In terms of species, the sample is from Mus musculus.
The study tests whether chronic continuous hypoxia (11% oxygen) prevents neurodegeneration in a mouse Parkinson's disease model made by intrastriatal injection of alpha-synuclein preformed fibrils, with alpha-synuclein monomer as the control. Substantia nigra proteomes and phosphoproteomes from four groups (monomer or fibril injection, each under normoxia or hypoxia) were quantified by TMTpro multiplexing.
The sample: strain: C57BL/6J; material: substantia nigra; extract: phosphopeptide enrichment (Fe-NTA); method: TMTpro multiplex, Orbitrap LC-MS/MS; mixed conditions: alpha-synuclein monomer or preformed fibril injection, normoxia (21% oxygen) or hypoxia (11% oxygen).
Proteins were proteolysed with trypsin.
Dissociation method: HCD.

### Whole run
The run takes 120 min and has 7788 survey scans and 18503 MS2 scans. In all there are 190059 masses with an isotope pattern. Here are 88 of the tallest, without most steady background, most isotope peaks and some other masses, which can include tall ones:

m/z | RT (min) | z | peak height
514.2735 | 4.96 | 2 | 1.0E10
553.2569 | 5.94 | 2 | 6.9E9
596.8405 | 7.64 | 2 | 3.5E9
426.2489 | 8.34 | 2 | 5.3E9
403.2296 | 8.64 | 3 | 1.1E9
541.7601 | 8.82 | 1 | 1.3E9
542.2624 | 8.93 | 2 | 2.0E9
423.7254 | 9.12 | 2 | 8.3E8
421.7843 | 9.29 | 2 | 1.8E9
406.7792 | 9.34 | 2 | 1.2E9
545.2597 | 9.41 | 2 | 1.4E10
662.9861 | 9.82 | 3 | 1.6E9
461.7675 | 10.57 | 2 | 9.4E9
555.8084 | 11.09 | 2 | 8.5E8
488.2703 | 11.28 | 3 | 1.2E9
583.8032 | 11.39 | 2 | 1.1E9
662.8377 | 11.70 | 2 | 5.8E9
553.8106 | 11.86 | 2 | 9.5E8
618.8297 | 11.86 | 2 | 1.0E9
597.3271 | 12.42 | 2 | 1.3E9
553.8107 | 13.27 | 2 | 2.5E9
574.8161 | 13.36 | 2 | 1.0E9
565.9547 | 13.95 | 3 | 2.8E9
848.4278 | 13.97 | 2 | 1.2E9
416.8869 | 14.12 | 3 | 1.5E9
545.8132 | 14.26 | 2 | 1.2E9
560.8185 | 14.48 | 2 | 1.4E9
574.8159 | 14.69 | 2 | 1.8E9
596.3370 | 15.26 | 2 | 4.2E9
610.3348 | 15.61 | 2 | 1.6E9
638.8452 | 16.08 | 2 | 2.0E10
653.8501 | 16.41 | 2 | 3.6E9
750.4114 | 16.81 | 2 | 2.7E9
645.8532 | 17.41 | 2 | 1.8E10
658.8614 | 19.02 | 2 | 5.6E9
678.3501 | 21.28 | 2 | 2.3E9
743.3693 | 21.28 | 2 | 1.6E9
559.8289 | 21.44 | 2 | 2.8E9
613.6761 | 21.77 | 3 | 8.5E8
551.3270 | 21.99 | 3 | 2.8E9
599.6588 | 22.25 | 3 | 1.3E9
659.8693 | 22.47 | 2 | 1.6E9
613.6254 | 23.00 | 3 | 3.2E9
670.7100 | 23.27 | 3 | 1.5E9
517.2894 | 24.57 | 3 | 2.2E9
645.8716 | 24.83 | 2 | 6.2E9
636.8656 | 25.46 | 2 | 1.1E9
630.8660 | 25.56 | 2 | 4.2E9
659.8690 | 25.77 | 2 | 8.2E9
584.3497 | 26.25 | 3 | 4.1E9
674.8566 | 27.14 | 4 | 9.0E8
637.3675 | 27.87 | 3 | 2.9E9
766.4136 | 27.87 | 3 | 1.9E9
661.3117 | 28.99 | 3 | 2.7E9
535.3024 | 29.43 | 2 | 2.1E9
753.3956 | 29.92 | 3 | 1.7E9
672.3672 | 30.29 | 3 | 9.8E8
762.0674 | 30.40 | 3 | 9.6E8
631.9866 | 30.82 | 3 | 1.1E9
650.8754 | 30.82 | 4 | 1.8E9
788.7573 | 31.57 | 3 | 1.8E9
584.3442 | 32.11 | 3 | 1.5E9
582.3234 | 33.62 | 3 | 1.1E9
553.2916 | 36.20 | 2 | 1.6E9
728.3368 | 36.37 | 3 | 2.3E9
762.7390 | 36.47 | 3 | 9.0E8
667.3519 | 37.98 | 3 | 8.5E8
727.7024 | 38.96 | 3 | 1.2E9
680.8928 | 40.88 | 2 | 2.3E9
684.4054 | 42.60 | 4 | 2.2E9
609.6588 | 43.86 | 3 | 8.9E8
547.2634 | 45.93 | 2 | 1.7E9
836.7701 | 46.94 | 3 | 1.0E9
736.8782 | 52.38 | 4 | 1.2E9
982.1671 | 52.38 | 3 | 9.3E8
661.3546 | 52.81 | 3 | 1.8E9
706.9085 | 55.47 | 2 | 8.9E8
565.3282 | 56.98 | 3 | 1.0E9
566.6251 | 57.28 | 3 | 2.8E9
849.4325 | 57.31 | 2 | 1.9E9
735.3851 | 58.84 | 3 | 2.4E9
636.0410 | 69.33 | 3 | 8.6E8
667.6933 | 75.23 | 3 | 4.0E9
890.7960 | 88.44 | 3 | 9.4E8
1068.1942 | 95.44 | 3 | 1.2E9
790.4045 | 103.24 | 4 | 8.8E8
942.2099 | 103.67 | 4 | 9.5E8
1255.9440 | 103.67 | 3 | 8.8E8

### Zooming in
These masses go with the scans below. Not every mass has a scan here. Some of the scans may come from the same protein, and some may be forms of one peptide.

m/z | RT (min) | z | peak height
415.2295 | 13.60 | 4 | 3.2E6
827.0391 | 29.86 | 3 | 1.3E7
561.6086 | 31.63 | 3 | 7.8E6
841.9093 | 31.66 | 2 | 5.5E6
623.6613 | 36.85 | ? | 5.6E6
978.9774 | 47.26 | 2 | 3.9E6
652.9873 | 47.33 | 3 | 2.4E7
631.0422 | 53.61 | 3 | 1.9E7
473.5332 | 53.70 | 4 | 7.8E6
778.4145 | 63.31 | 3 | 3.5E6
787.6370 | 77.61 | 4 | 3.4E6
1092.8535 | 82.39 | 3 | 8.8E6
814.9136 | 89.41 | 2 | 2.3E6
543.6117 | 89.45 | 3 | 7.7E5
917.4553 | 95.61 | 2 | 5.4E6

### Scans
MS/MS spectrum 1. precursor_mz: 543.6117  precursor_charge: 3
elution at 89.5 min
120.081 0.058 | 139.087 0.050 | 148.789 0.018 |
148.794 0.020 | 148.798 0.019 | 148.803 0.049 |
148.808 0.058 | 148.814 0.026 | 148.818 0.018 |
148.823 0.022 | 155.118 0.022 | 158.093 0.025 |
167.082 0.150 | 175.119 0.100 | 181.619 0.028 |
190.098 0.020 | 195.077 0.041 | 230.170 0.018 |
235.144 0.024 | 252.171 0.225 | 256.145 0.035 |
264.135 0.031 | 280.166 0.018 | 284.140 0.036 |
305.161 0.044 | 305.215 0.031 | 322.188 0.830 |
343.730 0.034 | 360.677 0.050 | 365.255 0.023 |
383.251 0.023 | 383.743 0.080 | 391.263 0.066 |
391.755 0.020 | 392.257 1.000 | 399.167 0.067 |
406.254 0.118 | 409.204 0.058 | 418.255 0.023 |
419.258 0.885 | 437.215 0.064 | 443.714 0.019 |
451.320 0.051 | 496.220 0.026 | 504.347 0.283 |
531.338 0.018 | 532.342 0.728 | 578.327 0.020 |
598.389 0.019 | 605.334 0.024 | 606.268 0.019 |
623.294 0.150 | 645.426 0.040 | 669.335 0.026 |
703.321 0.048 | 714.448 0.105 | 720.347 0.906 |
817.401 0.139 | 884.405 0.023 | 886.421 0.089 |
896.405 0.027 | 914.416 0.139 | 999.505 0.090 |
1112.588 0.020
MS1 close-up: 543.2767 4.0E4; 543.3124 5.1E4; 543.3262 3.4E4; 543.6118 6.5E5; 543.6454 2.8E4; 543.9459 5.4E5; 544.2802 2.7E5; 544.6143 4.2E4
Suggested sequence: [+304.2071]-NIIS[+79.9663]PPWDFR 99%
Source protein: Cell division cycle protein 16 homolog (Cdc16, Q8R349)
Peaks accounted for:
120.081 0.058 <F immonium> | 139.087 0.050 <none> | 148.789 0.018 <none> |
148.794 0.020 <none> | 148.798 0.019 <none> | 148.803 0.049 <none> |
148.808 0.058 <none> | 148.814 0.026 <none> | 148.818 0.018 <none> |
148.823 0.022 <none> | 155.118 0.022 <none> | 158.093 0.025 <y(1)-NH3> |
167.082 0.150 <none> | 175.119 0.100 <y(1)> | 181.619 0.028 <none> |
190.098 0.020 <none> | 195.077 0.041 <none> | 230.170 0.018 <none> |
235.144 0.024 <none> | 252.171 0.225 <none> | 256.145 0.035 <PW-CO internal> |
264.135 0.031 <none> | 280.166 0.018 <none> | 284.140 0.036 <PW internal> |
305.161 0.044 <y(2)-NH3> | 305.215 0.031 <intact tag> | 322.188 0.830 <y(2)> |
343.730 0.034 <none> | 360.677 0.050 <y(5)^2+> | 365.255 0.023 <none> |
383.251 0.023 <none> | 383.743 0.080 <none> | 391.263 0.066 <a(1)> |
391.755 0.020 <none> | 392.257 1.000 <none> | 399.167 0.067 <PWD internal> |
406.254 0.118 <none> | 409.204 0.058 <y(6)^2+> | 418.255 0.023 <none> |
419.258 0.885 <b(1)> | 437.215 0.064 <y(3)> | 443.714 0.019 <y(7)-H3PO4^2+> |
451.320 0.051 <none> | 496.220 0.026 <PPWD internal> | 504.347 0.283 <a(2)> |
531.338 0.018 <none> | 532.342 0.728 <b(2)> | 578.327 0.020 <none> |
598.389 0.019 <none> | 605.334 0.024 <none> | 606.268 0.019 <y(4)-NH3> |
623.294 0.150 <y(4)> | 645.426 0.040 <b(3)> | 669.335 0.026 <none> |
703.321 0.048 <y(5)-NH3> | 714.448 0.105 <b(4)-H3PO4> | 720.347 0.906 <y(5)> |
817.401 0.139 <y(6)> | 884.405 0.023 <none> | 886.421 0.089 <y(7)-H3PO4> |
896.405 0.027 <none> | 914.416 0.139 <none> | 999.505 0.090 <y(8)-H3PO4> |
1112.588 0.020 <y(9)-H3PO4>

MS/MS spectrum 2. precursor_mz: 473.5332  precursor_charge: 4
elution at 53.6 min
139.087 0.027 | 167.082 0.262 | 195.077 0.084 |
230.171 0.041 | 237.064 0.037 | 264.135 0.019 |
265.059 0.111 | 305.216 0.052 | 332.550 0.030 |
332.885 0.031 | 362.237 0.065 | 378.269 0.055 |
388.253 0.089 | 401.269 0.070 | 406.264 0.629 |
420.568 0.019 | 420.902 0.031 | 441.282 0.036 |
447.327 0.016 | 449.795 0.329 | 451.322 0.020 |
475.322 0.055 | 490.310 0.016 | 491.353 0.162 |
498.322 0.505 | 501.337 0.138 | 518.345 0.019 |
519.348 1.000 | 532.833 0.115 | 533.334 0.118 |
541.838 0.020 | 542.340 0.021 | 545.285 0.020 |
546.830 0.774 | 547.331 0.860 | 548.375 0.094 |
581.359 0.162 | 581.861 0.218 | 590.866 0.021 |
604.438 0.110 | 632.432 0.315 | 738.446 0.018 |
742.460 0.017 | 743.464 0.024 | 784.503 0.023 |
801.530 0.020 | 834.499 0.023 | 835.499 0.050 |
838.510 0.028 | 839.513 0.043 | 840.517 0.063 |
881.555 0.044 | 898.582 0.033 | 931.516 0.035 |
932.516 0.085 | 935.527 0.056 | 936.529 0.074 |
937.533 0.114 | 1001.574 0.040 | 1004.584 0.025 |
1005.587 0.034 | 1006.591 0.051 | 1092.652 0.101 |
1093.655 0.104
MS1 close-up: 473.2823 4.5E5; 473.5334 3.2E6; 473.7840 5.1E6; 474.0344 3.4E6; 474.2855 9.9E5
Suggested sequence: [+304.2071]-TLIPS[+79.9663]PPPRPK[+304.2071] 99%
Source protein: ADP-ribosylation factor-binding protein GGA3 (Gga3, Q8BMI3)
Peaks accounted for:
139.087 0.027 <none> | 167.082 0.262 <none> | 195.077 0.084 <none> |
230.171 0.041 <none> | 237.064 0.037 <PS[+79.9663]-CO internal> | 264.135 0.019 <none> |
265.059 0.111 <PS[+79.9663] internal> | 305.216 0.052 <intact tag> | 332.550 0.030 <y(6)^3+> |
332.885 0.031 <y(6)^3+ isotope> | 362.237 0.065 <none> | 378.269 0.055 <a(1)> |
388.253 0.089 <none> | 401.269 0.070 <y(4)^2+> | 406.264 0.629 <b(1)> |
420.568 0.019 <y(8)^3+> | 420.902 0.031 <none> | 441.282 0.036 <y(5)-NH3^2+> |
447.327 0.016 <none> | 449.795 0.329 <y(5)^2+> | 451.322 0.020 <y(1)> |
475.322 0.055 <none> | 490.310 0.016 <none> | 491.353 0.162 <a(2)> |
498.322 0.505 <y(6)^2+> | 501.337 0.138 <b(2)-H2O> | 518.345 0.019 <none> |
519.348 1.000 <b(2)> | 532.833 0.115 <y(7)-H3PO4^2+> | 533.334 0.118 <y(7)-H3PO4^2+ isotope> |
541.838 0.020 <none> | 542.340 0.021 <none> | 545.285 0.020 <none> |
546.830 0.774 <none> | 547.331 0.860 <none> | 548.375 0.094 <y(2)> |
581.359 0.162 <y(8)-H3PO4^2+> | 581.861 0.218 <y(8)-H3PO4^2+ isotope> | 590.866 0.021 <none> |
604.438 0.110 <a(3)> | 632.432 0.315 <b(3)> | 738.446 0.018 <none> |
742.460 0.017 <none> | 743.464 0.024 <none> | 784.503 0.023 <y(4)-NH3> |
801.530 0.020 <y(4)> | 834.499 0.023 <none> | 835.499 0.050 <none> |
838.510 0.028 <none> | 839.513 0.043 <none> | 840.517 0.063 <none> |
881.555 0.044 <y(5)-NH3> | 898.582 0.033 <y(5)> | 931.516 0.035 <none> |
932.516 0.085 <none> | 935.527 0.056 <none> | 936.529 0.074 <none> |
937.533 0.114 <none> | 1001.574 0.040 <none> | 1004.584 0.025 <none> |
1005.587 0.034 <none> | 1006.591 0.051 <none> | 1092.652 0.101 <none> |
1093.655 0.104 <none>

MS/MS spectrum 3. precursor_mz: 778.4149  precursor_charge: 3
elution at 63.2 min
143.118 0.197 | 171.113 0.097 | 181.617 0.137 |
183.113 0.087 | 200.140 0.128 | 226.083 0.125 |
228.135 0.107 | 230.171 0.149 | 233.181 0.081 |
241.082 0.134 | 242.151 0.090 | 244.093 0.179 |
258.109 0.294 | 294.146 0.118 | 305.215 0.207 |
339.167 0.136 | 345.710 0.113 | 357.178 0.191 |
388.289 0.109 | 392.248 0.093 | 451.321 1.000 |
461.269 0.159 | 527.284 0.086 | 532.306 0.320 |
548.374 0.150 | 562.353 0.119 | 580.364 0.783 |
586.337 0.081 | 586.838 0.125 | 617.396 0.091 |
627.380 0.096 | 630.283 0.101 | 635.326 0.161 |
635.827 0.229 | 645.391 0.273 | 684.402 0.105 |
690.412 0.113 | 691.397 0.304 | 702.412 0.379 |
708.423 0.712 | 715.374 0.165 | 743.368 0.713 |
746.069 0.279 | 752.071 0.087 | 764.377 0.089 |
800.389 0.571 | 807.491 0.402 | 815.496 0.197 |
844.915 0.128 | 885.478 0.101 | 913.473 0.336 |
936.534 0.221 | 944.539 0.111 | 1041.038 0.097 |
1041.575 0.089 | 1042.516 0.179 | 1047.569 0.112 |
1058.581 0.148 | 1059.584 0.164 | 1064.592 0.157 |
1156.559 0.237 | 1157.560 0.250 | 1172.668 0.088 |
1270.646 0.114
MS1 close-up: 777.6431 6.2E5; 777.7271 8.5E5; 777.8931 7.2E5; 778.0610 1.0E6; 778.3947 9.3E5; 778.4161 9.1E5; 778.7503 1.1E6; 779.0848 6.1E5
Suggested sequence: [+304.2071]-SS[+79.9663]AIGIENIQEVQEK[+304.2071] 98%
Source protein: Rap1 GTPase-activating protein 1 (Rap1gap, A2ALS5)
Peaks accounted for:
143.118 0.197 <IG-CO internal> | 171.113 0.097 <IG internal> | 181.617 0.137 <none> |
183.113 0.087 <none> | 200.140 0.128 <NI-CO internal> | 226.083 0.125 <EN-H2O internal> |
228.135 0.107 <NI internal> | 230.171 0.149 <none> | 233.181 0.081 <none> |
241.082 0.134 <none> | 242.151 0.090 <IQ internal> | 244.093 0.179 <EN internal> |
258.109 0.294 <QE internal> | 294.146 0.118 <none> | 305.215 0.207 <intact tag> |
339.167 0.136 <IEN-H2O internal> | 345.710 0.113 <y(3)-H2O^2+> | 357.178 0.191 <IEN internal> |
388.289 0.109 <none> | 392.248 0.093 <b(1)> | 451.321 1.000 <y(1)> |
461.269 0.159 <b(2)-H3PO4> | 527.284 0.086 <none> | 532.306 0.320 <b(3)-H3PO4> |
548.374 0.150 <none> | 562.353 0.119 <y(2)-H2O> | 580.364 0.783 <y(2)> |
586.337 0.081 <none> | 586.838 0.125 <none> | 617.396 0.091 <none> |
627.380 0.096 <none> | 630.283 0.101 <b(3)> | 635.326 0.161 <none> |
635.827 0.229 <none> | 645.391 0.273 <b(4)-H3PO4> | 684.402 0.105 <none> |
690.412 0.113 <y(3)-H2O> | 691.397 0.304 <y(3)-NH3> | 702.412 0.379 <b(5)-H3PO4> |
708.423 0.712 <y(3)> | 715.374 0.165 <a(4)> | 743.368 0.713 <b(4)> |
746.069 0.279 <none> | 752.071 0.087 <none> | 764.377 0.089 <none> |
800.389 0.571 <b(5)> | 807.491 0.402 <y(4)> | 815.496 0.197 <b(6)-H3PO4> |
844.915 0.128 <none> | 885.478 0.101 <a(6)> | 913.473 0.336 <b(6)> |
936.534 0.221 <y(5)> | 944.539 0.111 <b(7)-H3PO4> | 1041.038 0.097 <none> |
1041.575 0.089 <none> | 1042.516 0.179 <b(7)> | 1047.569 0.112 <y(6)-NH3> |
1058.581 0.148 <b(8)-H3PO4> | 1059.584 0.164 <b(8)-H3PO4 isotope> | 1064.592 0.157 <y(6)> |
1156.559 0.237 <b(8)> | 1157.560 0.250 <b(8) isotope> | 1172.668 0.088 <none> |
1270.646 0.114 <none>

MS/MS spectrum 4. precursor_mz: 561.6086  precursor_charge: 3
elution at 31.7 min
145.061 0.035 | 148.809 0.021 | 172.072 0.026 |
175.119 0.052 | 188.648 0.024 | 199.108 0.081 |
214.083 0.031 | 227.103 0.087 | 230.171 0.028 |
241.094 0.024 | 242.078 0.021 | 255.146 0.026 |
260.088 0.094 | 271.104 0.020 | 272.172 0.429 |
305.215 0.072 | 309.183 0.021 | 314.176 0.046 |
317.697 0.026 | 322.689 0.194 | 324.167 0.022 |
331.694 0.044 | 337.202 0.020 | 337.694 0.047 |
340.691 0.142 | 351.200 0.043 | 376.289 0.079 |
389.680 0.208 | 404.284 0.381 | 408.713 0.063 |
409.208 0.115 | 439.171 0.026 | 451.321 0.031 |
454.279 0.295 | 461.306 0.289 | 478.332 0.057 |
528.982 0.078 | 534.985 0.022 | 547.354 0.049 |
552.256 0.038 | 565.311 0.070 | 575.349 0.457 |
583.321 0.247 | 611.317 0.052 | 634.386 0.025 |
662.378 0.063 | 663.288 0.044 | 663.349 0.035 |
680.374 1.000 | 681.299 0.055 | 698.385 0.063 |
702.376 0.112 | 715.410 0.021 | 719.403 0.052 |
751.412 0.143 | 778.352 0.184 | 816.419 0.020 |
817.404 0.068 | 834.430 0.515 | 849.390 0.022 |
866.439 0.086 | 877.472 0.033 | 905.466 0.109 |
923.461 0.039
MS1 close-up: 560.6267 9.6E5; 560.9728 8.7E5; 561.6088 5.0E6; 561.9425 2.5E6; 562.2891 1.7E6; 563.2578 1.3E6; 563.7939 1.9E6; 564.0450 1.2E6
Suggested sequence: [+304.2071]-VGNSGDAPELS[+79.9663]PR 99%
Source protein: Leucine zipper protein 1 (Luzp1, Q8R4U7)
Peaks accounted for:
145.061 0.035 <SG internal> | 148.809 0.021 <none> | 172.072 0.026 <GN internal> |
175.119 0.052 <y(1)> | 188.648 0.024 <none> | 199.108 0.081 <PE-CO internal> |
214.083 0.031 <none> | 227.103 0.087 <PE internal> | 230.171 0.028 <none> |
241.094 0.024 <none> | 242.078 0.021 <SGD-H2O internal> | 255.146 0.026 <y(2)-NH3> |
260.088 0.094 <SGD internal> | 271.104 0.020 <none> | 272.172 0.429 <y(2)> |
305.215 0.072 <intact tag> | 309.183 0.021 <none> | 314.176 0.046 <none> |
317.697 0.026 <none> | 322.689 0.194 <none> | 324.167 0.022 <none> |
331.694 0.044 <none> | 337.202 0.020 <none> | 337.694 0.047 <none> |
340.691 0.142 <y(6)-H3PO4^2+> | 351.200 0.043 <none> | 376.289 0.079 <a(1)> |
389.680 0.208 <y(6)^2+> | 404.284 0.381 <b(1)> | 408.713 0.063 <none> |
409.208 0.115 <none> | 439.171 0.026 <y(3)> | 451.321 0.031 <none> |
454.279 0.295 <y(4)-H3PO4> | 461.306 0.289 <b(2)> | 478.332 0.057 <none> |
528.982 0.078 <none> | 534.985 0.022 <none> | 547.354 0.049 <a(3)> |
552.256 0.038 <y(4)> | 565.311 0.070 <none> | 575.349 0.457 <b(3)> |
583.321 0.247 <y(5)-H3PO4> | 611.317 0.052 <none> | 634.386 0.025 <a(4)> |
662.378 0.063 <b(4)> | 663.288 0.044 <y(5)-H2O> | 663.349 0.035 <none> |
680.374 1.000 <y(6)-H3PO4> | 681.299 0.055 <y(5)> | 698.385 0.063 <none> |
702.376 0.112 <b(5)-NH3> | 715.410 0.021 <none> | 719.403 0.052 <b(5)> |
751.412 0.143 <y(7)-H3PO4> | 778.352 0.184 <y(6)> | 816.419 0.020 <b(6)-H2O> |
817.404 0.068 <b(6)-NH3> | 834.430 0.515 <b(6)> | 849.390 0.022 <y(7)> |
866.439 0.086 <y(8)-H3PO4> | 877.472 0.033 <a(7)> | 905.466 0.109 <b(7)> |
923.461 0.039 <y(9)-H3PO4>

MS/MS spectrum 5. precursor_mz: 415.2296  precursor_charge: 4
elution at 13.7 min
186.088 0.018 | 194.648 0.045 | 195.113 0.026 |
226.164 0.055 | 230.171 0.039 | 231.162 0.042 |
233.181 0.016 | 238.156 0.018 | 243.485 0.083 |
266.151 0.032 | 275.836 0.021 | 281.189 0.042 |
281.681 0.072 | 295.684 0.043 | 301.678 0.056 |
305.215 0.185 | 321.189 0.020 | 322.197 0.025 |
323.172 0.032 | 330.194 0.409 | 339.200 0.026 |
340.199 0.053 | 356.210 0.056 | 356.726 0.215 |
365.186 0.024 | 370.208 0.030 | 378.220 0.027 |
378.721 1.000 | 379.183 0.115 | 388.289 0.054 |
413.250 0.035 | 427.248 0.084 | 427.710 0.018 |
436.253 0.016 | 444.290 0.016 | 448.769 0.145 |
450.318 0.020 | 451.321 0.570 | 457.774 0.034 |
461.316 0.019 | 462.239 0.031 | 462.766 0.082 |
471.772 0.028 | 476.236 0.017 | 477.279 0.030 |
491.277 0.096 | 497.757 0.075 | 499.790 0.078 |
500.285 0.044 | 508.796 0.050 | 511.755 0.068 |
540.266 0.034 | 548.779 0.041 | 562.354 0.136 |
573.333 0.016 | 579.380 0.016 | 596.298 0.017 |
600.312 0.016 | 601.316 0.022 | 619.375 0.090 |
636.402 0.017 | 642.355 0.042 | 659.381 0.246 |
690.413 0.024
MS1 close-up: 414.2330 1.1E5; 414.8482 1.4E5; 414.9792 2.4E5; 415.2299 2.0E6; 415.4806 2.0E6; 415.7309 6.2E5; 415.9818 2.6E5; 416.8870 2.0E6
Suggested sequence: [+304.2071]-RES[+79.9663]PPAGQK[+304.2071] 99%
Source protein: Rap1 GTPase-activating protein 1 (Rap1gap, A2ALS5)
Peaks accounted for:
186.088 0.018 <GQ internal> | 194.648 0.045 <none> | 195.113 0.026 <PP internal> |
226.164 0.055 <y(1)^2+> | 230.171 0.039 <none> | 231.162 0.042 <b(1)^2+> |
233.181 0.016 <none> | 238.156 0.018 <none> | 243.485 0.083 <none> |
266.151 0.032 <PPA internal> | 275.836 0.021 <none> | 281.189 0.042 <none> |
281.681 0.072 <y(2)-NH3^2+> | 295.684 0.043 <b(2)^2+> | 301.678 0.056 <none> |
305.215 0.185 <intact tag> | 321.189 0.020 <none> | 322.197 0.025 <none> |
323.172 0.032 <PPAG internal> | 330.194 0.409 <b(3)-H3PO4^2+> | 339.200 0.026 <none> |
340.199 0.053 <none> | 356.210 0.056 <none> | 356.726 0.215 <none> |
365.186 0.024 <none> | 370.208 0.030 <none> | 378.220 0.027 <none> |
378.721 1.000 <b(4)-H3PO4^2+> | 379.183 0.115 <b(3)^2+> | 388.289 0.054 <none> |
413.250 0.035 <none> | 427.248 0.084 <b(5)-H3PO4^2+> | 427.710 0.018 <b(4)^2+> |
436.253 0.016 <none> | 444.290 0.016 <none> | 448.769 0.145 <none> |
450.318 0.020 <none> | 451.321 0.570 <y(1)> | 457.774 0.034 <none> |
461.316 0.019 <b(1)> | 462.239 0.031 <none> | 462.766 0.082 <b(6)-H3PO4^2+> |
471.772 0.028 <none> | 476.236 0.017 <b(5)^2+> | 477.279 0.030 <none> |
491.277 0.096 <b(7)-H3PO4^2+> | 497.757 0.075 <none> | 499.790 0.078 <none> |
500.285 0.044 <none> | 508.796 0.050 <none> | 511.755 0.068 <b(6)^2+> |
540.266 0.034 <b(7)^2+> | 548.779 0.041 <none> | 562.354 0.136 <none> |
573.333 0.016 <b(2)-NH3> | 579.380 0.016 <y(2)> | 596.298 0.017 <none> |
600.312 0.016 <none> | 601.316 0.022 <none> | 619.375 0.090 <y(3)-NH3> |
636.402 0.017 <y(3)> | 642.355 0.042 <none> | 659.381 0.246 <b(3)-H3PO4> |
690.413 0.024 <y(4)-NH3>

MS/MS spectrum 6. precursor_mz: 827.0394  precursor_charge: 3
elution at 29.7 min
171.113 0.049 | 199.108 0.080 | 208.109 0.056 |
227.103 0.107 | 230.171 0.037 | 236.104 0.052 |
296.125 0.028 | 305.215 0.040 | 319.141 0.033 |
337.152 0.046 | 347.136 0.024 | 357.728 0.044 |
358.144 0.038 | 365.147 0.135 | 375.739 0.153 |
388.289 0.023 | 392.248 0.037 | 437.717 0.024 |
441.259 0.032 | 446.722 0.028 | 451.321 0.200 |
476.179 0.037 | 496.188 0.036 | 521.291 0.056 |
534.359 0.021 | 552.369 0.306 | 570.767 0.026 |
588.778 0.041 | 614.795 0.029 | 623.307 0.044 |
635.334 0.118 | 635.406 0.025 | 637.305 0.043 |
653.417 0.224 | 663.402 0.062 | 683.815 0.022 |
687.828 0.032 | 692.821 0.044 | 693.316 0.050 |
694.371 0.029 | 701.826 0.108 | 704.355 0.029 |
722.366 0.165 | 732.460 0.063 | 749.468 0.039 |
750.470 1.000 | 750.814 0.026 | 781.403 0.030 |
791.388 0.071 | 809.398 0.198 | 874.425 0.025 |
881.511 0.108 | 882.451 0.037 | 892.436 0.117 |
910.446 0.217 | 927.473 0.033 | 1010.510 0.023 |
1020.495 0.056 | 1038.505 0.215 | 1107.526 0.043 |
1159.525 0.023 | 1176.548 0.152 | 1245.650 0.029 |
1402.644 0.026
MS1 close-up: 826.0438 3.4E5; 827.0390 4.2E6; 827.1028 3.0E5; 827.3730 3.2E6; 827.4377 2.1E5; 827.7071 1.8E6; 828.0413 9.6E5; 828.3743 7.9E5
Suggested sequence: [+304.2071]-SENSSTQS[+79.9663]S[+79.9663]PEMPTTK[+304.2071] 95%
Source protein: Rap1 GTPase-activating protein 1 (Rap1gap, A2ALS5)
Peaks accounted for:
171.113 0.049 <PT-CO internal> | 199.108 0.080 <PT internal> | 208.109 0.056 <none> |
227.103 0.107 <PE internal> | 230.171 0.037 <none> | 236.104 0.052 <none> |
296.125 0.028 <none> | 305.215 0.040 <intact tag> | 319.141 0.033 <none> |
337.152 0.046 <none> | 347.136 0.024 <none> | 357.728 0.044 <none> |
358.144 0.038 <PEM internal> | 365.147 0.135 <none> | 375.739 0.153 <y(4)^2+> |
388.289 0.023 <none> | 392.248 0.037 <b(1)> | 437.717 0.024 <none> |
441.259 0.032 <y(5)^2+> | 446.722 0.028 <none> | 451.321 0.200 <y(1)> |
476.179 0.037 <none> | 496.188 0.036 <none> | 521.291 0.056 <b(2)> |
534.359 0.021 <y(2)-H2O> | 552.369 0.306 <y(2)> | 570.767 0.026 <none> |
588.778 0.041 <none> | 614.795 0.029 <none> | 623.307 0.044 <none> |
635.334 0.118 <b(3)> | 635.406 0.025 <y(3)-H2O> | 637.305 0.043 <none> |
653.417 0.224 <y(3)> | 663.402 0.062 <none> | 683.815 0.022 <none> |
687.828 0.032 <none> | 692.821 0.044 <none> | 693.316 0.050 <none> |
694.371 0.029 <a(4)> | 701.826 0.108 <none> | 704.355 0.029 <b(4)-H2O> |
722.366 0.165 <b(4)> | 732.460 0.063 <y(4)-H2O> | 749.468 0.039 <none> |
750.470 1.000 <y(4)> | 750.814 0.026 <none> | 781.403 0.030 <a(5)> |
791.388 0.071 <b(5)-H2O> | 809.398 0.198 <b(5)> | 874.425 0.025 <none> |
881.511 0.108 <y(5)> | 882.451 0.037 <a(6)> | 892.436 0.117 <b(6)-H2O> |
910.446 0.217 <b(6)> | 927.473 0.033 <none> | 1010.510 0.023 <a(7)> |
1020.495 0.056 <b(7)-H2O> | 1038.505 0.215 <b(7)> | 1107.526 0.043 <b(8)-H3PO4> |
1159.525 0.023 <none> | 1176.548 0.152 <none> | 1245.650 0.029 <none> |
1402.644 0.026 <none>

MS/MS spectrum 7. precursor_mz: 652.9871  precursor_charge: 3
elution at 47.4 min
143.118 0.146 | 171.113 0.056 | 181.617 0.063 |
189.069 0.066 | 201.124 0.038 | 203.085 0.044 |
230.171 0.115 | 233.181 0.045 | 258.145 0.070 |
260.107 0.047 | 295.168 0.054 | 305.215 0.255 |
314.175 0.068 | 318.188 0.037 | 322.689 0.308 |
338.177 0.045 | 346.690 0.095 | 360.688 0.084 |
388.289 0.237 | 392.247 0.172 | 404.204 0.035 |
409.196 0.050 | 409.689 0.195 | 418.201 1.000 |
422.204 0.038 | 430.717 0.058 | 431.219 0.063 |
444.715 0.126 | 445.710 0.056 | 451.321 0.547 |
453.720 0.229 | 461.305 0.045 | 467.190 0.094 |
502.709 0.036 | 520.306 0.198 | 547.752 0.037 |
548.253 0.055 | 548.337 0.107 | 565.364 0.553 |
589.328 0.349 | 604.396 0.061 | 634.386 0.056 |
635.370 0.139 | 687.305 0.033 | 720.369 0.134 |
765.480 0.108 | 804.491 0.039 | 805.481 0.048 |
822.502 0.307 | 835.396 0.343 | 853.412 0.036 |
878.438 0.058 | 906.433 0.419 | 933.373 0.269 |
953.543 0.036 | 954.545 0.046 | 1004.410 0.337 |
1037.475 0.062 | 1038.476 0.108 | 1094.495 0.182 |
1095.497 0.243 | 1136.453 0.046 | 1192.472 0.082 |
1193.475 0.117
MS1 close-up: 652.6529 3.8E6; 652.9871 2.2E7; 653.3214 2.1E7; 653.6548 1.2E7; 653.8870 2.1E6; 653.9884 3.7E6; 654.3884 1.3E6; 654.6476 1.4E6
Suggested sequence: [+304.2071]-SQS[+79.9663]MDAMGLSNK[+304.2071] 98%
Source protein: Rap1 GTPase-activating protein 1 (Rap1gap, A2ALS5)
Peaks accounted for:
143.118 0.146 <GL-CO internal> | 171.113 0.056 <GL internal> | 181.617 0.063 <none> |
189.069 0.066 <MG internal> | 201.124 0.038 <LS internal> | 203.085 0.044 <AM internal> |
230.171 0.115 <none> | 233.181 0.045 <none> | 258.145 0.070 <GLS internal> |
260.107 0.047 <AMG internal> | 295.168 0.054 <none> | 305.215 0.255 <intact tag> |
314.175 0.068 <none> | 318.188 0.037 <y(3)-NH3^2+> | 322.689 0.308 <none> |
338.177 0.045 <none> | 346.690 0.095 <none> | 360.688 0.084 <none> |
388.289 0.237 <none> | 392.247 0.172 <b(1)> | 404.204 0.035 <none> |
409.196 0.050 <none> | 409.689 0.195 <none> | 418.201 1.000 <none> |
422.204 0.038 <none> | 430.717 0.058 <none> | 431.219 0.063 <none> |
444.715 0.126 <none> | 445.710 0.056 <none> | 451.321 0.547 <y(1)> |
453.720 0.229 <none> | 461.305 0.045 <none> | 467.190 0.094 <none> |
502.709 0.036 <none> | 520.306 0.198 <b(2)> | 547.752 0.037 <none> |
548.253 0.055 <none> | 548.337 0.107 <y(2)-NH3> | 565.364 0.553 <y(2)> |
589.328 0.349 <b(3)-H3PO4> | 604.396 0.061 <none> | 634.386 0.056 <y(3)-H2O> |
635.370 0.139 <y(3)-NH3> | 687.305 0.033 <b(3)> | 720.369 0.134 <b(4)-H3PO4> |
765.480 0.108 <y(4)> | 804.491 0.039 <y(5)-H2O> | 805.481 0.048 <y(5)-NH3> |
822.502 0.307 <y(5)> | 835.396 0.343 <b(5)-H3PO4> | 853.412 0.036 <none> |
878.438 0.058 <none> | 906.433 0.419 <b(6)-H3PO4> | 933.373 0.269 <b(5)> |
953.543 0.036 <y(6)> | 954.545 0.046 <none> | 1004.410 0.337 <b(6)> |
1037.475 0.062 <b(7)-H3PO4> | 1038.476 0.108 <none> | 1094.495 0.182 <b(8)-H3PO4> |
1095.497 0.243 <b(8)-H3PO4 isotope> | 1136.453 0.046 <none> | 1192.472 0.082 <b(8)> |
1193.475 0.117 <b(8) isotope>

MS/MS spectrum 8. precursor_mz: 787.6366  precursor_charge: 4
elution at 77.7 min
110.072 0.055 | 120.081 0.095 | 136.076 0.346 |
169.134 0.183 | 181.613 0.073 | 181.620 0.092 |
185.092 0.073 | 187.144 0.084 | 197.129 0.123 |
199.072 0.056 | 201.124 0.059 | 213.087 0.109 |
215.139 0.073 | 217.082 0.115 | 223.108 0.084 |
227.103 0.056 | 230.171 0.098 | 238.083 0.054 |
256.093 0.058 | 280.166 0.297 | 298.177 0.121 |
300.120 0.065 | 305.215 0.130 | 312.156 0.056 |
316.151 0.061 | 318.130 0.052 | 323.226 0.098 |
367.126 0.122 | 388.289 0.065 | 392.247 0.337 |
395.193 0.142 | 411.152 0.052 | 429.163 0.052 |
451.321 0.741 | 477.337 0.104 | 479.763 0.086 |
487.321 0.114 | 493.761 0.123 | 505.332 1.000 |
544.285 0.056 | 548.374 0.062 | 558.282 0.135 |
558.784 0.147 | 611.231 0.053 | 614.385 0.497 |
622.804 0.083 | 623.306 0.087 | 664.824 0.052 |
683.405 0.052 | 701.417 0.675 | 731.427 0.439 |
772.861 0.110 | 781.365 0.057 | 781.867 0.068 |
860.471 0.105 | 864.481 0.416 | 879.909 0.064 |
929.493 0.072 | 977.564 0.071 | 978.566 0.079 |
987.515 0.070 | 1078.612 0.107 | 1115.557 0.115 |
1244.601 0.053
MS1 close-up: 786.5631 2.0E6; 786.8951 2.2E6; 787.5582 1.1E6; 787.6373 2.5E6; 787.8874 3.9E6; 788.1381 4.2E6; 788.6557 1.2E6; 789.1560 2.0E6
Suggested sequence: [+304.2071]-SLPEES[+79.9663]GEETDTVDPVTLYSYK[+304.2071] 99%
Source protein: Inter-alpha-trypsin inhibitor heavy chain H2 (Itih2, Q61703)
Peaks accounted for:
110.072 0.055 <none> | 120.081 0.095 <none> | 136.076 0.346 <Y immonium> |
169.134 0.183 <PV-CO internal> | 181.613 0.073 <none> | 181.620 0.092 <none> |
185.092 0.073 <DP-CO internal> | 187.144 0.084 <TL-CO internal> | 197.129 0.123 <PV internal> |
199.072 0.056 <TD-H2O internal> | 201.124 0.059 <TV internal> | 213.087 0.109 <DP internal> |
215.139 0.073 <TL internal> | 217.082 0.115 <TD internal> | 223.108 0.084 <none> |
227.103 0.056 <PE internal> | 230.171 0.098 <none> | 238.083 0.054 <none> |
256.093 0.058 <none> | 280.166 0.297 <PVT-H2O internal> | 298.177 0.121 <PVT internal> |
300.120 0.065 <TDT-H2O internal> | 305.215 0.130 <intact tag> | 312.156 0.056 <VDP internal> |
316.151 0.061 <DTV internal> | 318.130 0.052 <TDT internal> | 323.226 0.098 <none> |
367.126 0.122 <none> | 388.289 0.065 <none> | 392.247 0.337 <b(1)> |
395.193 0.142 <none> | 411.152 0.052 <none> | 429.163 0.052 <none> |
451.321 0.741 <y(1)> | 477.337 0.104 <a(2)> | 479.763 0.086 <none> |
487.321 0.114 <b(2)-H2O> | 493.761 0.123 <none> | 505.332 1.000 <b(2)> |
544.285 0.056 <none> | 548.374 0.062 <none> | 558.282 0.135 <none> |
558.784 0.147 <none> | 611.231 0.053 <none> | 614.385 0.497 <y(2)> |
622.804 0.083 <none> | 623.306 0.087 <none> | 664.824 0.052 <none> |
683.405 0.052 <y(3)-H2O> | 701.417 0.675 <y(3)> | 731.427 0.439 <b(4)> |
772.861 0.110 <none> | 781.365 0.057 <none> | 781.867 0.068 <none> |
860.471 0.105 <b(5)> | 864.481 0.416 <y(4)> | 879.909 0.064 <none> |
929.493 0.072 <b(6)-H3PO4> | 977.564 0.071 <y(5)> | 978.566 0.079 <y(5) isotope> |
987.515 0.070 <none> | 1078.612 0.107 <y(6)> | 1115.557 0.115 <b(8)-H3PO4> |
1244.601 0.053 <b(9)-H3PO4>

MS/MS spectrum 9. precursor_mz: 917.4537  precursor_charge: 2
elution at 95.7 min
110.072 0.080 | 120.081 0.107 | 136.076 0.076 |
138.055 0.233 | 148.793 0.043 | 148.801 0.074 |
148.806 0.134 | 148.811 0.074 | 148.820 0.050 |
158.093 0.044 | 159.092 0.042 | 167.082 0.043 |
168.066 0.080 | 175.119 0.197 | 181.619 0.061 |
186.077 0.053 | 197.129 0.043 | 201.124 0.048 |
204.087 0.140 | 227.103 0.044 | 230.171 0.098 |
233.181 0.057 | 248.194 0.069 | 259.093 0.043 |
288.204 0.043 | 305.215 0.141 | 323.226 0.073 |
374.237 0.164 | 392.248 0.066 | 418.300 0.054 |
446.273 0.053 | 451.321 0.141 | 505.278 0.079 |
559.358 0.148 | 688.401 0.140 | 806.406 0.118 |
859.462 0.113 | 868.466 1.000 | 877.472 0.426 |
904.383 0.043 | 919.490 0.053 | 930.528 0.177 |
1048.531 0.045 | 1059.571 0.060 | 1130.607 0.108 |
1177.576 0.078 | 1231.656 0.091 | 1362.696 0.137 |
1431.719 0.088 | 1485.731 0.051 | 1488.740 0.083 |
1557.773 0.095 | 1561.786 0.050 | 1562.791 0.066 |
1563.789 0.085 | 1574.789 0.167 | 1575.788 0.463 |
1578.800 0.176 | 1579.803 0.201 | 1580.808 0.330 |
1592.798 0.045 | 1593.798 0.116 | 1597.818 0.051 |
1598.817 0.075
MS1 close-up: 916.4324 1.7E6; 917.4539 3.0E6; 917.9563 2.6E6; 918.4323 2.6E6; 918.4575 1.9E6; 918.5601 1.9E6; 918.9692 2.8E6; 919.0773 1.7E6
Suggested sequence: [+304.2071]-S[+79.9663]MTAELEELASIR 99%
Source protein: SH3 and multiple ankyrin repeat domains protein 3 (Shank3, Q4ACU6)
Peaks accounted for:
110.072 0.080 <none> | 120.081 0.107 <none> | 136.076 0.076 <none> |
138.055 0.233 <none> | 148.793 0.043 <none> | 148.801 0.074 <none> |
148.806 0.134 <none> | 148.811 0.074 <none> | 148.820 0.050 <none> |
158.093 0.044 <y(1)-NH3> | 159.092 0.042 <none> | 167.082 0.043 <none> |
168.066 0.080 <none> | 175.119 0.197 <y(1)> | 181.619 0.061 <none> |
186.077 0.053 <none> | 197.129 0.043 <none> | 201.124 0.048 <none> |
204.087 0.140 <none> | 227.103 0.044 <none> | 230.171 0.098 <none> |
233.181 0.057 <none> | 248.194 0.069 <none> | 259.093 0.043 <none> |
288.204 0.043 <y(2)> | 305.215 0.141 <intact tag> | 323.226 0.073 <none> |
374.237 0.164 <none> | 392.248 0.066 <none> | 418.300 0.054 <none> |
446.273 0.053 <y(4)> | 451.321 0.141 <none> | 505.278 0.079 <b(2)-H3PO4> |
559.358 0.148 <y(5)> | 688.401 0.140 <y(6)> | 806.406 0.118 <b(5)-H3PO4> |
859.462 0.113 <none> | 868.466 1.000 <precursor-H3PO4^2+> | 877.472 0.426 <none> |
904.383 0.043 <b(5)> | 919.490 0.053 <b(6)-H3PO4> | 930.528 0.177 <y(8)> |
1048.531 0.045 <b(7)-H3PO4> | 1059.571 0.060 <y(9)> | 1130.607 0.108 <y(10)> |
1177.576 0.078 <b(8)-H3PO4> | 1231.656 0.091 <y(11)> | 1362.696 0.137 <y(12)> |
1431.719 0.088 <none> | 1485.731 0.051 <none> | 1488.740 0.083 <none> |
1557.773 0.095 <none> | 1561.786 0.050 <none> | 1562.791 0.066 <none> |
1563.789 0.085 <none> | 1574.789 0.167 <none> | 1575.788 0.463 <none> |
1578.800 0.176 <none> | 1579.803 0.201 <none> | 1580.808 0.330 <none> |
1592.798 0.045 <none> | 1593.798 0.116 <none> | 1597.818 0.051 <none> |
1598.817 0.075 <none>

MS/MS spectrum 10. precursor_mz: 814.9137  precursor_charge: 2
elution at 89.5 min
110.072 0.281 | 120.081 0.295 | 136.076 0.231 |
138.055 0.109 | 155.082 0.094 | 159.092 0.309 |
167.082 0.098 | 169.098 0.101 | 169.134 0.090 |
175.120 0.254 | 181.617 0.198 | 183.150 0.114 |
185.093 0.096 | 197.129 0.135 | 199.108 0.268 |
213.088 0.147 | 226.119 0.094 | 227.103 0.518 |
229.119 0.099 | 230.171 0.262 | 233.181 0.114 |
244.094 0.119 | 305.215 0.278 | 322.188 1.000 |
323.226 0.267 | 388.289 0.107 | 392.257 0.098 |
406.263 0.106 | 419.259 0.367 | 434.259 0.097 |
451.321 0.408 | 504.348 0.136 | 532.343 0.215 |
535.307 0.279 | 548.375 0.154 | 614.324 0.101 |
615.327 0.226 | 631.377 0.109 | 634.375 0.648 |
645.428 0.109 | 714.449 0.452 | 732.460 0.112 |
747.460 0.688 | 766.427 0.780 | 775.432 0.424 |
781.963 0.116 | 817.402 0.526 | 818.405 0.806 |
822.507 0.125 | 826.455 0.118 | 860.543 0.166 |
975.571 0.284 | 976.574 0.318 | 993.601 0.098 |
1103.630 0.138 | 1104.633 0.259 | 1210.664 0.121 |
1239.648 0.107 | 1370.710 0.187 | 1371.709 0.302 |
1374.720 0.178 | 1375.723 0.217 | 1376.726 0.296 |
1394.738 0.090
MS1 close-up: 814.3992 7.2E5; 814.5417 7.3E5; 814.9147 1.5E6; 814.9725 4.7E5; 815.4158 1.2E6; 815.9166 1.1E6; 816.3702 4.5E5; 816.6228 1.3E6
Same neutral mass as scan 1, in a different charge state and at about the same time. The peaks in common include scan 1's b(1), b(2), b(3), y(1), y(2) and y(6).
Suggested sequence: [+304.2071]-NIIS[+79.9663]PPWDFR 99%
Source protein: Cell division cycle protein 16 homolog (Cdc16, Q8R349)
Peaks accounted for:
110.072 0.281 <none> | 120.081 0.295 <F immonium> | 136.076 0.231 <none> |
138.055 0.109 <none> | 155.082 0.094 <none> | 159.092 0.309 <W immonium> |
167.082 0.098 <none> | 169.098 0.101 <none> | 169.134 0.090 <none> |
175.120 0.254 <y(1)> | 181.617 0.198 <none> | 183.150 0.114 <none> |
185.093 0.096 <none> | 197.129 0.135 <none> | 199.108 0.268 <none> |
213.088 0.147 <none> | 226.119 0.094 <none> | 227.103 0.518 <none> |
229.119 0.099 <none> | 230.171 0.262 <none> | 233.181 0.114 <none> |
244.094 0.119 <none> | 305.215 0.278 <intact tag> | 322.188 1.000 <y(2)> |
323.226 0.267 <none> | 388.289 0.107 <none> | 392.257 0.098 <none> |
406.263 0.106 <none> | 419.259 0.367 <b(1)> | 434.259 0.097 <none> |
451.321 0.408 <none> | 504.348 0.136 <a(2)> | 532.343 0.215 <b(2)> |
535.307 0.279 <none> | 548.375 0.154 <none> | 614.324 0.101 <none> |
615.327 0.226 <none> | 631.377 0.109 <none> | 634.375 0.648 <none> |
645.428 0.109 <b(3)> | 714.449 0.452 <b(4)-H3PO4> | 732.460 0.112 <none> |
747.460 0.688 <none> | 766.427 0.780 <none> | 775.432 0.424 <none> |
781.963 0.116 <none> | 817.402 0.526 <y(6)> | 818.405 0.806 <none> |
822.507 0.125 <none> | 826.455 0.118 <none> | 860.543 0.166 <none> |
975.571 0.284 <none> | 976.574 0.318 <none> | 993.601 0.098 <none> |
1103.630 0.138 <none> | 1104.633 0.259 <none> | 1210.664 0.121 <none> |
1239.648 0.107 <none> | 1370.710 0.187 <none> | 1371.709 0.302 <none> |
1374.720 0.178 <none> | 1375.723 0.217 <none> | 1376.726 0.296 <none> |
1394.738 0.090 <none>

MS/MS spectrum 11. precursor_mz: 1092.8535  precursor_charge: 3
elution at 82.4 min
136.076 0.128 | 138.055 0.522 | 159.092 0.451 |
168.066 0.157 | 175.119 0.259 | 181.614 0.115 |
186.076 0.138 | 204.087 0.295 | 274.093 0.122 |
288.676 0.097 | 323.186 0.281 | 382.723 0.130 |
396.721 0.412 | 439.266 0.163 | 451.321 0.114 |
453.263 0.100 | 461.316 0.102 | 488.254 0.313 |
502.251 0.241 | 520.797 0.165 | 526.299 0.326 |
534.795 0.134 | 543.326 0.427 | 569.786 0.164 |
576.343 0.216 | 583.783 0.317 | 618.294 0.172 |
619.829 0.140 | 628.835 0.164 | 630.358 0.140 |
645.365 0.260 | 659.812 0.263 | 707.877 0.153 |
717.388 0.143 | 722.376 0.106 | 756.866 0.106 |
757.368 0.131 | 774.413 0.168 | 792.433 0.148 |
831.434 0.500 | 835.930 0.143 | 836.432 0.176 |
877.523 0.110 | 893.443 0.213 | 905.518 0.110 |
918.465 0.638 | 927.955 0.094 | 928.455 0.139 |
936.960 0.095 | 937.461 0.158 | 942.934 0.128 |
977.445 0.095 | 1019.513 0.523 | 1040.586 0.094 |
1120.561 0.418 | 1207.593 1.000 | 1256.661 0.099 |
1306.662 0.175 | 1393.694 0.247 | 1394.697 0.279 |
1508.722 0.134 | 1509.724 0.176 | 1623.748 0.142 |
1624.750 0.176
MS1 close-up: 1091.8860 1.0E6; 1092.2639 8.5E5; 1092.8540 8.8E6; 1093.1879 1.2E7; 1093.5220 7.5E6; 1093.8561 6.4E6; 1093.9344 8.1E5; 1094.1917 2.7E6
Suggested sequence: [+304.2071]-RDS[+79.9663]FLYSTWLDDSVSTTSGGSSPGLTR 99%
Source protein: Rap1 GTPase-activating protein 1 (Rap1gap, A2ALS5)
Peaks accounted for:
136.076 0.128 <Y immonium> | 138.055 0.522 <none> | 159.092 0.451 <W immonium> |
168.066 0.157 <none> | 175.119 0.259 <y(1)> | 181.614 0.115 <none> |
186.076 0.138 <none> | 204.087 0.295 <none> | 274.093 0.122 <none> |
288.676 0.097 <b(2)^2+> | 323.186 0.281 <b(3)-H3PO4^2+> | 382.723 0.130 <none> |
396.721 0.412 <b(4)-H3PO4^2+> | 439.266 0.163 <none> | 451.321 0.114 <none> |
453.263 0.100 <b(5)-H3PO4^2+> | 461.316 0.102 <b(1)> | 488.254 0.313 <STWL internal> |
502.251 0.241 <b(5)^2+> | 520.797 0.165 <none> | 526.299 0.326 <y(5)-NH3> |
534.795 0.134 <b(6)-H3PO4^2+> | 543.326 0.427 <y(5)> | 569.786 0.164 <none> |
576.343 0.216 <b(2)> | 583.783 0.317 <b(6)^2+> | 618.294 0.172 <b(7)-H2O^2+> |
619.829 0.140 <none> | 628.835 0.164 <b(8)-H3PO4^2+> | 630.358 0.140 <y(6)> |
645.365 0.260 <b(3)-H3PO4> | 659.812 0.263 <none> | 707.877 0.153 <none> |
717.388 0.143 <y(7)> | 722.376 0.106 <none> | 756.866 0.106 <none> |
757.368 0.131 <none> | 774.413 0.168 <y(8)> | 792.433 0.148 <b(4)-H3PO4> |
831.434 0.500 <y(9)> | 835.930 0.143 <b(11)-H3PO4^2+> | 836.432 0.176 <b(11)-H3PO4^2+ isotope> |
877.523 0.110 <none> | 893.443 0.213 <b(12)-H3PO4^2+> | 905.518 0.110 <b(5)-H3PO4> |
918.465 0.638 <y(10)> | 927.955 0.094 <none> | 928.455 0.139 <none> |
936.960 0.095 <b(13)-H3PO4^2+> | 937.461 0.158 <b(13)-H3PO4^2+ isotope> | 942.934 0.128 <none> |
977.445 0.095 <none> | 1019.513 0.523 <y(11)> | 1040.586 0.094 <none> |
1120.561 0.418 <y(12)> | 1207.593 1.000 <y(13)> | 1256.661 0.099 <b(8)-H3PO4> |
1306.662 0.175 <y(14)> | 1393.694 0.247 <y(15)> | 1394.697 0.279 <y(15) isotope> |
1508.722 0.134 <y(16)> | 1509.724 0.176 <y(16) isotope> | 1623.748 0.142 <y(17)> |
1624.750 0.176 <y(17) isotope>

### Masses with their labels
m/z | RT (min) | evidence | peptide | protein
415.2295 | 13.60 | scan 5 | [+304.2071]-RES[+79.9663]PPAGQK[+304.2071] | Rap1gap
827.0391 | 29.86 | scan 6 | [+304.2071]-SENSSTQS[+79.9663]S[+79.9663]PEMPTTK[+304.2071] | Rap1gap
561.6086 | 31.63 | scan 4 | [+304.2071]-VGNSGDAPELS[+79.9663]PR | Luzp1
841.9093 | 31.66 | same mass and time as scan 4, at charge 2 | [+304.2071]-VGNSGDAPELS[+79.9663]PR | Luzp1
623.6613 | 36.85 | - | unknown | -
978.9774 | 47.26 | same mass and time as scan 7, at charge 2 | [+304.2071]-SQS[+79.9663]MDAMGLSNK[+304.2071] | Rap1gap
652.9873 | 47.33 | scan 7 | [+304.2071]-SQS[+79.9663]MDAMGLSNK[+304.2071] | Rap1gap
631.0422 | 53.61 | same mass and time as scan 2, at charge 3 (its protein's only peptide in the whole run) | [+304.2071]-TLIPS[+79.9663]PPPRPK[+304.2071] | Gga3 (rests on one peptide)
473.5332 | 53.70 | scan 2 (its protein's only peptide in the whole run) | [+304.2071]-TLIPS[+79.9663]PPPRPK[+304.2071] | Gga3 (rests on one peptide)
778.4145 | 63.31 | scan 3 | [+304.2071]-SS[+79.9663]AIGIENIQEVQEK[+304.2071] | Rap1gap
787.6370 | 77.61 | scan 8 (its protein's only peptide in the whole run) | [+304.2071]-SLPEES[+79.9663]GEETDTVDPVTLYSYK[+304.2071] | Itih2 (rests on one peptide)
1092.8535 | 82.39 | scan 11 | [+304.2071]-RDS[+79.9663]FLYSTWLDDSVSTTSGGSSPGLTR | Rap1gap
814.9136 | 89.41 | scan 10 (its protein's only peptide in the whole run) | [+304.2071]-NIIS[+79.9663]PPWDFR | Cdc16 (rests on one peptide)
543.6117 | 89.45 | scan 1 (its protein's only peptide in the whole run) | [+304.2071]-NIIS[+79.9663]PPWDFR | Cdc16 (rests on one peptide)
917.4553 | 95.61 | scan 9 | [+304.2071]-S[+79.9663]MTAELEELASIR | Shank3

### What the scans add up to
- Scans 3, 5, 6, 7 and 11: 5 peptides of Rap1 GTPase-activating protein 1 (Rap1gap, A2ALS5). These scans cover residues 439-450, 498-521, 534-549 and 604-630 of its 663 residues.